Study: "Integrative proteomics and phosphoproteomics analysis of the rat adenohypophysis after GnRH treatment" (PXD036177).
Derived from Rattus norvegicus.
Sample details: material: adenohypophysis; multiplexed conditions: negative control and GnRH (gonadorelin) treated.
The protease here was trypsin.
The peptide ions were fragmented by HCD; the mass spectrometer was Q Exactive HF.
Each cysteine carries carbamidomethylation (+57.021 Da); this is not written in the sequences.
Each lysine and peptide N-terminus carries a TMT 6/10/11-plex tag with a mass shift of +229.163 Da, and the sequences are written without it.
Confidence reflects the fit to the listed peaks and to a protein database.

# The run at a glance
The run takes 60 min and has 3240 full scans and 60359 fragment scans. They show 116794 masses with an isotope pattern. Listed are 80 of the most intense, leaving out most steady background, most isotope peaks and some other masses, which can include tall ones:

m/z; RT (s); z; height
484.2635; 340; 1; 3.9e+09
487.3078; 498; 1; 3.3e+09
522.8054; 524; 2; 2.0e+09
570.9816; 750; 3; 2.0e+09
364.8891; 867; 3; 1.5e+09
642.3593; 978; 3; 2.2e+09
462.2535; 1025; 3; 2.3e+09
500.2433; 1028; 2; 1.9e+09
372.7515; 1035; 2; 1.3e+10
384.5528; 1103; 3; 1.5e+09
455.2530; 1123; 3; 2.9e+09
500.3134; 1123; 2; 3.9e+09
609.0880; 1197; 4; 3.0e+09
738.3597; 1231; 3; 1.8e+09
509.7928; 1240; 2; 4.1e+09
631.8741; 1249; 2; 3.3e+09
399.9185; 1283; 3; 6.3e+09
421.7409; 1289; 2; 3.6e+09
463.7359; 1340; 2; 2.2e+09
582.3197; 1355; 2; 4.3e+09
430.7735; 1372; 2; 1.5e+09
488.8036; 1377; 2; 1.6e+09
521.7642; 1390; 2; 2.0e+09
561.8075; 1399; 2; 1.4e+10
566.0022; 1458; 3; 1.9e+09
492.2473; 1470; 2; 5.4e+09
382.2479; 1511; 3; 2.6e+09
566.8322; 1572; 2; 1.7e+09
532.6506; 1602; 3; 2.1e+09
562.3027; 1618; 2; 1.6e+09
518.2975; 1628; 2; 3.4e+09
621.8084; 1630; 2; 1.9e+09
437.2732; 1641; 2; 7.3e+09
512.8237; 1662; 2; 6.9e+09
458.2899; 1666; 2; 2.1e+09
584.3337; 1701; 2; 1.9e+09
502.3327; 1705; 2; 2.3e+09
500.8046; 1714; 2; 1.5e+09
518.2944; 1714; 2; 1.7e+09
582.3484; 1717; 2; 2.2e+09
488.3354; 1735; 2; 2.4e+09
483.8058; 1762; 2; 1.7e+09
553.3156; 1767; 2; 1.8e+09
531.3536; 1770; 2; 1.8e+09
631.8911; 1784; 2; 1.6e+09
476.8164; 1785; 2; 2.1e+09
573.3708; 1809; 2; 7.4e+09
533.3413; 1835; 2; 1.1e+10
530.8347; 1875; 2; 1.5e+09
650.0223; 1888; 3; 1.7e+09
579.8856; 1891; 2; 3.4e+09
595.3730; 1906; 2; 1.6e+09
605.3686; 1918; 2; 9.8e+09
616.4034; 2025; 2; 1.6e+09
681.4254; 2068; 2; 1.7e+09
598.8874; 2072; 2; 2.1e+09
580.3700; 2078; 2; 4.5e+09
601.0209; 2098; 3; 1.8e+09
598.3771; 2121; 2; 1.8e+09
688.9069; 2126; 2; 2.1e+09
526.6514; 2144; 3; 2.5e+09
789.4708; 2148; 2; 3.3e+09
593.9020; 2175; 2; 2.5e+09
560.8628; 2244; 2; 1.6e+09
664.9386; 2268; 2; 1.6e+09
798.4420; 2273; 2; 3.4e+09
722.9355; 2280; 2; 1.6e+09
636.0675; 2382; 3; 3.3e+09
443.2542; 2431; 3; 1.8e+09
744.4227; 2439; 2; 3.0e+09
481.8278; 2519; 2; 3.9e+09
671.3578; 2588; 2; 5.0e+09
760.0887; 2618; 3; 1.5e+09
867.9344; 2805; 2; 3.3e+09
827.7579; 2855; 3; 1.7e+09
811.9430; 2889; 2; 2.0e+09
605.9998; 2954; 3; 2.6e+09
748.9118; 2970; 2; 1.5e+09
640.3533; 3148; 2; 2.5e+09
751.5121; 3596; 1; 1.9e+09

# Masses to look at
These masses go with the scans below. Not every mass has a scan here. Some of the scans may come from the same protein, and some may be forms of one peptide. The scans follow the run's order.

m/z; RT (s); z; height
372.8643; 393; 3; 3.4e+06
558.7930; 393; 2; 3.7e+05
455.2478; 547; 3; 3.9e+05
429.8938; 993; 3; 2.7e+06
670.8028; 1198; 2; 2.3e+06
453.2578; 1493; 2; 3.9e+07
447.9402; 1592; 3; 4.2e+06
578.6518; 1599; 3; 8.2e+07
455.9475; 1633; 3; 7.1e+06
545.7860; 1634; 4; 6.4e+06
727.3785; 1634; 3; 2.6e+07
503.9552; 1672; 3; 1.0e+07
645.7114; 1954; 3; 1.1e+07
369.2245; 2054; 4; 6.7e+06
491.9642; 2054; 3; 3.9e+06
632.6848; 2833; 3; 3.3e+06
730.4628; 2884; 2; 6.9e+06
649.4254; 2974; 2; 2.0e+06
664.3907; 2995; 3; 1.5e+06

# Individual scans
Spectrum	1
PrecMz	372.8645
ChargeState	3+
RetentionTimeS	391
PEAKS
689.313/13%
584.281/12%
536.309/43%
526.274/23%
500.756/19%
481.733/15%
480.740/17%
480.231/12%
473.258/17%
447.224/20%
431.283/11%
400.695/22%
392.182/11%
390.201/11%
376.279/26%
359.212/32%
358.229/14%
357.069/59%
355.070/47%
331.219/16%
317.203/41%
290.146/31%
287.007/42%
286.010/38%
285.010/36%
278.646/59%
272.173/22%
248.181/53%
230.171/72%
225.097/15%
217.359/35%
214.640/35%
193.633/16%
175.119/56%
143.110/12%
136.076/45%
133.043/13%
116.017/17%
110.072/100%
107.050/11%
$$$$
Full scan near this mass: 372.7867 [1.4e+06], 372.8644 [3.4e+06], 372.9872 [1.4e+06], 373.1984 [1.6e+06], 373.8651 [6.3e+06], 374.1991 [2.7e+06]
Peak identities:
* 175.119 = y1
* 272.173 = y2
* 214.640 = y3++
* 400.695 = y6++
* 317.203 = b1
* 689.313 = b4
* 526.274 = y4-NH3
* 392.182 = y6-NH3++
* 133.043 = imm C(cam)
* 230.171 = whole tag
Possible sequences: {"SPCDRPR": "very likely"}
From: E3 ubiquitin-protein ligase HERC2 (Herc2, A0A0G2JUC9)

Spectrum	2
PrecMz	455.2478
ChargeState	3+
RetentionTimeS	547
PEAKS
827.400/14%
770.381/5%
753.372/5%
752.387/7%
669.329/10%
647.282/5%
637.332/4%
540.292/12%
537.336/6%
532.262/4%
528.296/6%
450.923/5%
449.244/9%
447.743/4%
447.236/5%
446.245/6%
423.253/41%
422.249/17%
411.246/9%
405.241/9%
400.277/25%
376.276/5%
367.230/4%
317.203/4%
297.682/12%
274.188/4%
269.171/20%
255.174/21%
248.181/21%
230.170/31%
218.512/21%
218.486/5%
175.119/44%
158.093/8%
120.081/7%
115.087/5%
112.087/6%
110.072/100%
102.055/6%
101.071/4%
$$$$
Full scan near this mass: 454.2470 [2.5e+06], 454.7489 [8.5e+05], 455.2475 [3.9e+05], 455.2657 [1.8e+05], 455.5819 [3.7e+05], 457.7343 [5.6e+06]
Peak identities:
* 175.119 = y1
* 274.188 = y2
* 411.246 = y3
* 540.292 = y4
* 669.329 = y5
* 770.381 = y6
* 827.400 = y7
* 400.277 = b2
* 537.336 = b3
* 269.171 = b3++
* 297.682 = b4++
* 158.093 = y1-NH3
* 449.244 = parent-H2O+++
* 102.055 = imm E
* 110.072 = imm H
* 112.087 = imm R-NH3
* 230.170 = whole tag
Possible sequences: {"LGHGTEEHVR": "near certain"}
From: E3 ubiquitin-protein ligase HERC2 (Herc2, A0A0G2JUC9)

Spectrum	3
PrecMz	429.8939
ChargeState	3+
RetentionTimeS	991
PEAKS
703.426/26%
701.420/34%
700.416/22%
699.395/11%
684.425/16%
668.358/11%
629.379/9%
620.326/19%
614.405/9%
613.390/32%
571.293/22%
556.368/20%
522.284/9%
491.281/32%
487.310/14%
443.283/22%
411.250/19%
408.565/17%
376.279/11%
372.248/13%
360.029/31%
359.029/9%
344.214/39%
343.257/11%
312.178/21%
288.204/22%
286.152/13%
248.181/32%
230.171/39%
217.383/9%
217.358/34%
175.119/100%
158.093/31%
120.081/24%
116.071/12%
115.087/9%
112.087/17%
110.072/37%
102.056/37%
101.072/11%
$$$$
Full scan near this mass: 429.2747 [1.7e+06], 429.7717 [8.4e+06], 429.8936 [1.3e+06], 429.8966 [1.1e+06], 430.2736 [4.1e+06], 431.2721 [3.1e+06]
Peak identities:
* 175.119 = y1
* 312.178 = y2
* 411.250 = y3
* 344.214 = b1
* 491.281 = b2
* 620.326 = b3
* 158.093 = y1-NH3
* 522.284 = y4-NH3
* 101.072 = imm Q
* 102.056 = imm E
* 110.072 = imm H
* 112.087 = imm R-NH3
* 120.081 = imm F
* 230.171 = whole tag
Possible sequences: {"NFEEQVHR": "near certain"}
From: Multiple inositol polyphosphate phosphatase 1 (Minpp1, O35217)

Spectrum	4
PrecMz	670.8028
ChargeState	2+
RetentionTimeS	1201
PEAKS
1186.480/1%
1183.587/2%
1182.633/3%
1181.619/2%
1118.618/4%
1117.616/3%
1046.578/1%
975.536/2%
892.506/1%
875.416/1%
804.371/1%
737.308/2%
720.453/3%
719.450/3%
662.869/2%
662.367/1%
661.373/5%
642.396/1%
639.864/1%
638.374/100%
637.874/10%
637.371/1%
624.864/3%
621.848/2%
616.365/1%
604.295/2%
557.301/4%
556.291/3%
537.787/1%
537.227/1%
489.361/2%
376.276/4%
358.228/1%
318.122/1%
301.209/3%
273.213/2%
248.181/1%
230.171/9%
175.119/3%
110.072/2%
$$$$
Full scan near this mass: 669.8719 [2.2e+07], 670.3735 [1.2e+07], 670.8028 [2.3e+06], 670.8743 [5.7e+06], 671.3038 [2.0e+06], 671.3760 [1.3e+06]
Peak identities:
* 175.119 = y1
* 537.227 = y4
* 737.308 = y6
* 358.228 = b1
* 604.295 = b3
* 804.371 = b5
* 875.416 = b6
* 318.122 = y2-NH3
* 230.171 = whole tag
Possible sequences: {"QMDAEAMCR": "very likely"}
From: Phosphodiesterase (Pde8a, Q76KC6)

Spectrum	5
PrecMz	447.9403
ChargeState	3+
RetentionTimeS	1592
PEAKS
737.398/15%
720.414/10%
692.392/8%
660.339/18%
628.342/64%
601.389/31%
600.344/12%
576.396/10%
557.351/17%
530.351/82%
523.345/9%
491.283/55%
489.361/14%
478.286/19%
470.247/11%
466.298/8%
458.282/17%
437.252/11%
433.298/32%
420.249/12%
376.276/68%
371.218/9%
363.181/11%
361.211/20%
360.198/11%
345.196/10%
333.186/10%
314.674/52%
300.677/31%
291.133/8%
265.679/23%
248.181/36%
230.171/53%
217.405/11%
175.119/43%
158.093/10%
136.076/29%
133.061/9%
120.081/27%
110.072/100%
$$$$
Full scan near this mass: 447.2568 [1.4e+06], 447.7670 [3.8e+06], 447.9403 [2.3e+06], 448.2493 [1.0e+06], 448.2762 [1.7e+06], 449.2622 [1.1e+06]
Peak identities:
* 376.276 = y1
* 433.298 = y2
* 530.351 = y3
* 265.679 = y3++
* 601.389 = y4
* 491.283 = b2
* 628.342 = b3
* 314.674 = b3++
* 371.218 = b4++
* 600.344 = a3
* 110.072 = imm H
* 120.081 = imm F
* 230.171 = whole tag
Possible sequences: {"FNHLAPGK": "near certain"}
From: E3 ubiquitin-protein ligase HERC2 (Herc2, A0A0G2JUC9)

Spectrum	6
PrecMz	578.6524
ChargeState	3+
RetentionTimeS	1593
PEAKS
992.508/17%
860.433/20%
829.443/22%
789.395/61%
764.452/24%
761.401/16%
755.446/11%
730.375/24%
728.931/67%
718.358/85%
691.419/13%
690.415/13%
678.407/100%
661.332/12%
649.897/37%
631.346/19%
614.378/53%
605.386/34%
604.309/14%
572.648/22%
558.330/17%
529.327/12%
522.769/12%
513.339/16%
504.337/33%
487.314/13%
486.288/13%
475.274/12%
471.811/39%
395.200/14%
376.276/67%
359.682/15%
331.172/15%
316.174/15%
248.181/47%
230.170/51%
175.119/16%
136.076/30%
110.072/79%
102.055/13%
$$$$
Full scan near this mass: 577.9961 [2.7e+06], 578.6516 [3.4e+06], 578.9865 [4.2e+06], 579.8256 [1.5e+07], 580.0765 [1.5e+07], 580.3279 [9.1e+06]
Peak identities:
* 376.276 = y1
* 504.337 = y2
* 605.386 = y3
* 730.375 = b4
* 829.443 = b5
* 992.508 = b6
* 487.314 = y2-NH3
* 572.648 = parent-H2O+++
* 102.055 = imm E
* 110.072 = imm H
* 136.076 = imm Y
* 230.170 = whole tag
Possible sequences: {"EWQGVYHTQK": "near certain"}
From: Phosphodiesterase (Pde8a, Q76KC6)

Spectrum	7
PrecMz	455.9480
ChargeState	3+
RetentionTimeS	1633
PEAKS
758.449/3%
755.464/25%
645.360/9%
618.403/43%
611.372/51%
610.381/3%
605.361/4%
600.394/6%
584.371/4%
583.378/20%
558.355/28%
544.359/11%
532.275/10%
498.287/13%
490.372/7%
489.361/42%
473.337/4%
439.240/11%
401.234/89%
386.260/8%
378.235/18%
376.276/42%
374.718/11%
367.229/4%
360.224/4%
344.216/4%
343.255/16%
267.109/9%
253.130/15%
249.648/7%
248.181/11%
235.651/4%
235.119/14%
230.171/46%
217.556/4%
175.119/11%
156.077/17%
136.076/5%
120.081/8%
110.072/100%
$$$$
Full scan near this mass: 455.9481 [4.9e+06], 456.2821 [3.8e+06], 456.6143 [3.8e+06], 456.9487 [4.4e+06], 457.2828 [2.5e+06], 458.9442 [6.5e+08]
Peak identities:
* 376.276 = y1
* 489.361 = y2
* 618.403 = y3
* 755.464 = y4
* 378.235 = y4++
* 401.234 = b2
* 498.287 = b3
* 611.372 = b4
* 374.718 = b5++
* 439.240 = b6++
* 600.394 = y3-H2O
* 583.378 = a4
* 267.109 = int. HE
* 110.072 = imm H
* 230.171 = whole tag
Possible sequences: {"GNPLHELK": "near certain"}
From: Vacuolar protein sorting 13 homolog C (Vps13c, A0A8I5ZMR7)

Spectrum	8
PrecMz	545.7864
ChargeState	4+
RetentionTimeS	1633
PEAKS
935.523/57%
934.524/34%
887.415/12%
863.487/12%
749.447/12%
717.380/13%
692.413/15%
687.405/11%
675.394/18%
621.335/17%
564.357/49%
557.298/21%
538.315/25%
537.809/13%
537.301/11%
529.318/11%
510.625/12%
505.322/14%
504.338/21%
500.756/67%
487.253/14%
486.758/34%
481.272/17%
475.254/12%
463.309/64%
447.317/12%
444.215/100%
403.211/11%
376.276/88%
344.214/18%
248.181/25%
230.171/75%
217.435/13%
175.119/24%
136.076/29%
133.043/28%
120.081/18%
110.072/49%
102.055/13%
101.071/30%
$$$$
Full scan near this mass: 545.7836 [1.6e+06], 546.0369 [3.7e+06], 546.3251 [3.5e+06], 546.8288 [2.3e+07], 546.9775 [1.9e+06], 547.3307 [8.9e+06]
Peak identities:
* 376.276 = y1
* 463.309 = y2
* 564.357 = y3
* 692.413 = y4
* 344.214 = b1
* 481.272 = b2
* 887.415 = b5
* 444.215 = b5++
* 500.756 = b6++
* 557.298 = b7++
* 675.394 = y4-NH3
* 101.071 = imm Q
* 110.072 = imm H
* 133.043 = imm C(cam)
* 136.076 = imm Y
* 230.171 = whole tag
Possible sequences: {"NHYQDILQSCQTSK": "near certain"}
From: Multiple inositol polyphosphate phosphatase 1 (Minpp1, O35217)

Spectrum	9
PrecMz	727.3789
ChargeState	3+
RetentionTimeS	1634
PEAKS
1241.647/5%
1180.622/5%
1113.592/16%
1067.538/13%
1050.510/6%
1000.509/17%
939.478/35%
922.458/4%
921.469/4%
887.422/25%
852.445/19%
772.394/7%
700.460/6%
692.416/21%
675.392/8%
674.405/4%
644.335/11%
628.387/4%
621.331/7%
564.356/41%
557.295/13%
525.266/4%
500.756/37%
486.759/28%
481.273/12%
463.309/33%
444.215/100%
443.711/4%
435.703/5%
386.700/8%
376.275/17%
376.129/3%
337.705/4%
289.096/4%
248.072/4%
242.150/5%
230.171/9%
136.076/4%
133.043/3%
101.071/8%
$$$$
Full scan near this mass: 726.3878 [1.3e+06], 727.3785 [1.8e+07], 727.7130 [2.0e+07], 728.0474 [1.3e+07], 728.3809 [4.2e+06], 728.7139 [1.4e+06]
Same neutral mass as scan 8, in a different charge state and at about the same time. The peaks in common include that scan's b5, b5++, b6++, b7++, y1, y2, y3 and y4.
Peak identities:
* 376.275 = y1
* 463.309 = y2
* 564.356 = y3
* 692.416 = y4
* 852.445 = y5
* 939.478 = y6
* 1067.538 = y7
* 1180.622 = y8
* 481.273 = b2
* 644.335 = b3
* 772.394 = b4
* 386.700 = b4++
* 887.422 = b5
* 444.215 = b5++
* 1000.509 = b6
* 500.756 = b6++
* 1113.592 = b7
* 557.295 = b7++
* 1241.647 = b8
* 621.331 = b8++
* 674.405 = y4-H2O
* 675.392 = y4-NH3
* 337.705 = y4-H2O++
* 921.469 = y6-H2O
* 922.458 = y6-NH3
* 1050.510 = y7-NH3
* 525.266 = y7-H2O++
* 435.703 = b5-NH3++
* 242.150 = int. LQ
* 248.072 = int. SC
* 289.096 = int. CQ
* 376.129 = int. QSC
* 101.071 = imm Q
* 133.043 = imm C(cam)
* 136.076 = imm Y
* 230.171 = whole tag
Possible sequences: {"NHYQDILQSCQTSK": "near certain"}
From: Multiple inositol polyphosphate phosphatase 1 (Minpp1, O35217)

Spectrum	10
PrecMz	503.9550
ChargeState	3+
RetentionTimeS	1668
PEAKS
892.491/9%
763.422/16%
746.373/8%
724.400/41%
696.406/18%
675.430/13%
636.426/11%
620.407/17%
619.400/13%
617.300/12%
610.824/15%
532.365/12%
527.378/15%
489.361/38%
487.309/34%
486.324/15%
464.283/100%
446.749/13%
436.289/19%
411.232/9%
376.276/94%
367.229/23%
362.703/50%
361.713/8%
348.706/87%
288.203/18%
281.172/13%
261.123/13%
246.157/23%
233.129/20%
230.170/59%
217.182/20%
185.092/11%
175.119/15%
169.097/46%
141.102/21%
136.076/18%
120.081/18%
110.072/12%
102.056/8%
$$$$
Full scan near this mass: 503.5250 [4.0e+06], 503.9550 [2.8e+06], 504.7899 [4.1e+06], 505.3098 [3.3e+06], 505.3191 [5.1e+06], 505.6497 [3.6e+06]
Peak identities:
* 376.276 = y1
* 489.361 = y2
* 636.426 = y3
* 367.229 = b1
* 746.373 = b4
* 619.400 = y3-NH3
* 102.056 = imm E
* 110.072 = imm H
* 120.081 = imm F
* 136.076 = imm Y
* 230.170 = whole tag
Possible sequences: {"HYSEQFLK": "near certain"}
From: Vacuolar protein sorting 13 homolog C (Vps13c, A0A8I5ZMR7)

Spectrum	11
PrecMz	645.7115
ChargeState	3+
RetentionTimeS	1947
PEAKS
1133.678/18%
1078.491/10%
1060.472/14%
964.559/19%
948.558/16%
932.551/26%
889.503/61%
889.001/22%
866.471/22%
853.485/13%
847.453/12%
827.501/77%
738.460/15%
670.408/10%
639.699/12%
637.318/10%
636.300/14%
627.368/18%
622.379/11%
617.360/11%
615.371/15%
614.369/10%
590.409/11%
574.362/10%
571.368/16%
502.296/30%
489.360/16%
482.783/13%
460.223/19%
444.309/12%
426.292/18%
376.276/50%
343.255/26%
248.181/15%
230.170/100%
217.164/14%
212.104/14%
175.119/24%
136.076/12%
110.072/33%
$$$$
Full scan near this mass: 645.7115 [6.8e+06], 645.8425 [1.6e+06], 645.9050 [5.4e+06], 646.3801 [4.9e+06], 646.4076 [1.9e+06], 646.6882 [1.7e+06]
Peak identities:
* 376.276 = y1
* 489.360 = y2
* 590.409 = y3
* 932.551 = y6
* 738.460 = y9++
* 460.223 = b2
* 502.296 = b5++
* 639.699 = parent-H2O+++
* 230.170 = whole tag
Possible sequences: {"DDSVKPNMTLK": "near certain"}
From: Vacuolar protein sorting 13 homolog C (Vps13c, A0A8I5ZMR7)

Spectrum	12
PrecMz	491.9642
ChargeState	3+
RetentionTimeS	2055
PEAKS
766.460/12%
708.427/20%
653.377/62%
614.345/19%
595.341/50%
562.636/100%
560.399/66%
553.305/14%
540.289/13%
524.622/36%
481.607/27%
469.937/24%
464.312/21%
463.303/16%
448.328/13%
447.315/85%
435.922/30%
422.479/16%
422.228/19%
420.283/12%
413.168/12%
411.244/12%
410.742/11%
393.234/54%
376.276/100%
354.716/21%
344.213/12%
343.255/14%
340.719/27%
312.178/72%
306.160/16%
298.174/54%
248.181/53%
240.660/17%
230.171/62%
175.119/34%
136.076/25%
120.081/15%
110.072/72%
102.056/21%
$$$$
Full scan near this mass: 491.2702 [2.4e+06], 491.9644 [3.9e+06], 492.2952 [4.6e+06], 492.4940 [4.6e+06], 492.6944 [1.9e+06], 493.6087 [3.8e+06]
Peak identities:
* 175.119 = y1
* 312.178 = y2
* 540.289 = y4
* 653.377 = y5
* 766.460 = y6
* 343.255 = b1
* 240.660 = b2++
* 595.341 = b3
* 298.174 = b3++
* 708.427 = b4
* 354.716 = b4++
* 110.072 = imm H
* 230.171 = whole tag
Possible sequences: {"LHDIIIIDHR": "near certain"}
From: Phosphodiesterase (Pde8a, Q76KC6)

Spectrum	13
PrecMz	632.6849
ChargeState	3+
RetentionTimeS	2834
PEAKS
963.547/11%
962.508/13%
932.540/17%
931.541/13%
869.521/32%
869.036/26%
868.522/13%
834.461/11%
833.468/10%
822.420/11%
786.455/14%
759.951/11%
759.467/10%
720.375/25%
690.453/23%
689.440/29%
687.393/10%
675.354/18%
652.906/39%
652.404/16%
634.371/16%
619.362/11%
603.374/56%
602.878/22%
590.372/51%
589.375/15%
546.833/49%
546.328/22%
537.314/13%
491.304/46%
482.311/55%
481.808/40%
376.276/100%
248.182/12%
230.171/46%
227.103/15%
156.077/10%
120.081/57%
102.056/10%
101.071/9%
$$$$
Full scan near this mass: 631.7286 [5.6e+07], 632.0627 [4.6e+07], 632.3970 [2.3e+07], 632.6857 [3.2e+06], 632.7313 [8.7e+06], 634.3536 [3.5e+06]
Peak identities:
* 376.276 = y1
* 491.304 = y2
* 619.362 = y3
* 687.393 = b4
* 786.455 = b5
* 101.071 = imm Q
* 102.056 = imm E
* 120.081 = imm F
* 230.171 = whole tag
Possible sequences: {"EVQTVLACFQDK": "very likely"}
From: Phosphodiesterase (Pde8a, Q76KC6)

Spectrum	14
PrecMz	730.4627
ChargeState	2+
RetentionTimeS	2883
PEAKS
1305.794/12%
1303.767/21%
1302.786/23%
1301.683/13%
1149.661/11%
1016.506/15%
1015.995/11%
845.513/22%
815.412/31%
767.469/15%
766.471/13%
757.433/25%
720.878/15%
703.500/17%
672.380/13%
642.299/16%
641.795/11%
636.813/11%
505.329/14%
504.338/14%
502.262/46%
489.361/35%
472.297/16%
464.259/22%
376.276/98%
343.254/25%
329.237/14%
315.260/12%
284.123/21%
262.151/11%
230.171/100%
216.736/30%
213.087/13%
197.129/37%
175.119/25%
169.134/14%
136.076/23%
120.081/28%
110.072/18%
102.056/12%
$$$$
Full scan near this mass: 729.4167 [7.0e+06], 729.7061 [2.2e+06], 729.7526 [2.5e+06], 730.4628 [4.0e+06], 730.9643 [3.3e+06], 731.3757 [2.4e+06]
Peak identities:
* 376.276 = y1
* 489.361 = y2
* 703.500 = y4
* 343.254 = b1
* 472.297 = b2
* 757.433 = b5
* 315.260 = a1
* 102.056 = imm E
* 230.171 = whole tag
Possible sequences: {"LEGIDTILK": "near certain"}
From: E3 ubiquitin-protein ligase HERC2 (Herc2, A0A0G2JUC9)

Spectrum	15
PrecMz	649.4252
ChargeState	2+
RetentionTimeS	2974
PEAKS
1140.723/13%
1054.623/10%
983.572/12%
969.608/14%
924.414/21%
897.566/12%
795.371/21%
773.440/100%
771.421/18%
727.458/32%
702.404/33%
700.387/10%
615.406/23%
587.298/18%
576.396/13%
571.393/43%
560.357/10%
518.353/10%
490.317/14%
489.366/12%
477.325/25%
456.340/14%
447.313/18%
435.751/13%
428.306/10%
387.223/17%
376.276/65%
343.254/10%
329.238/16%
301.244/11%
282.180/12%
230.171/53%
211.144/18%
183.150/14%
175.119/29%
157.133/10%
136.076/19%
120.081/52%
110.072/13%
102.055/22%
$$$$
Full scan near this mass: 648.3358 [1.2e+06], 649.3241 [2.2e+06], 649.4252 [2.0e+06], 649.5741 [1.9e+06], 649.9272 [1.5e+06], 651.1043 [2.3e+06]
Peak identities:
* 175.119 = y1
* 571.393 = y5
* 969.608 = y9
* 329.238 = b1
* 428.306 = b2
* 727.458 = b5
* 897.566 = b7
* 301.244 = a1
* 230.171 = whole tag
Possible sequences: {"VVIADLGLIR": "near certain"}
From: Vacuolar protein sorting 13 homolog C (Vps13c, A0A8I5ZMR7)

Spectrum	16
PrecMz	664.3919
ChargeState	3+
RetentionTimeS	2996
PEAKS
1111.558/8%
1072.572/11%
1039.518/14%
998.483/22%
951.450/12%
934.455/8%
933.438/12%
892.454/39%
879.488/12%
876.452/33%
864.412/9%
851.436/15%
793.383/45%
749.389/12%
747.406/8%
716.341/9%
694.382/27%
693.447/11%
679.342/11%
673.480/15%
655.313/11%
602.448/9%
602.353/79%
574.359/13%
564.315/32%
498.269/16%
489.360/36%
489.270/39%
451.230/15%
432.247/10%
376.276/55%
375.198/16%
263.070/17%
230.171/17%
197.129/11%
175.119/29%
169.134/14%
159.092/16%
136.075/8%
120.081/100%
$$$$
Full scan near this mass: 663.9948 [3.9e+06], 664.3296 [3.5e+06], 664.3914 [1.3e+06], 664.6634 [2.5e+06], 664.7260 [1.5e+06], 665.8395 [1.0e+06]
Peak identities:
* 376.276 = y1
* 489.360 = y2
* 602.448 = y3
* 673.480 = y4
* 747.406 = b5
* 876.452 = b6
* 1072.572 = b8
* 230.171 = whole tag
Possible sequences: {"DSTLTEPVVM[Oxidation]ALLK": "near certain"}
From: Serine/threonine-protein phosphatase 2A 56 kDa regulatory subunit (Ppp2r5c, A0A8I6A0C3)

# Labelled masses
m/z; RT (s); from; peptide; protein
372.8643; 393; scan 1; SPCDRPR; Herc2
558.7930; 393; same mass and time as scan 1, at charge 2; SPCDRPR; Herc2
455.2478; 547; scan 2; LGHGTEEHVR; Herc2
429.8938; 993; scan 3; NFEEQVHR; Minpp1
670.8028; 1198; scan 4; QMDAEAMCR; Pde8a
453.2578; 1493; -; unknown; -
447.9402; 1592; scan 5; FNHLAPGK; Herc2
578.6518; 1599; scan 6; EWQGVYHTQK; Pde8a
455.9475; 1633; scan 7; GNPLHELK; Vps13c
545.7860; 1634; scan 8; NHYQDILQSCQTSK; Minpp1
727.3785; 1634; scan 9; NHYQDILQSCQTSK; Minpp1
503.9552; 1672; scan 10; HYSEQFLK; Vps13c
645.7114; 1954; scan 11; DDSVKPNMTLK; Vps13c
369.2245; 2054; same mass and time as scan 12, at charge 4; LHDIIIIDHR; Pde8a
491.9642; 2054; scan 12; LHDIIIIDHR; Pde8a
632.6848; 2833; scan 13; EVQTVLACFQDK; Pde8a
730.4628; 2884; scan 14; LEGIDTILK; Herc2
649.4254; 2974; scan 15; VVIADLGLIR; Vps13c
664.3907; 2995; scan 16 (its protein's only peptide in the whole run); DSTLTEPVVM[Oxidation]ALLK; Ppp2r5c (rests on one peptide)

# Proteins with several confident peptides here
- Scans 1, 2, 5 and 14: 4 peptides of E3 ubiquitin-protein ligase HERC2 (Herc2, A0A0G2JUC9). These scans cover residues 690-699, 1172-1179, 1670-1678 and 4079-4085 of its 4836 residues.
- Scans 3, 8 and 9: 2 peptides of Multiple inositol polyphosphate phosphatase 1 (Minpp1, O35217). These scans cover residues 388-395 and 454-467 of its 481 residues.
- Scans 4, 6, 12 and 13: 4 peptides of Phosphodiesterase (Pde8a, Q76KC6). These scans cover residues 106-127, 131-139 and 279-288 of its 823 residues.
- Scans 7, 10, 11 and 15: 4 peptides of Vacuolar protein sorting 13 homolog C (Vps13c, A0A8I5ZMR7). These scans cover residues 1421-1428, 1750-1759, 2068-2078 and 3376-3383 of its 3718 residues.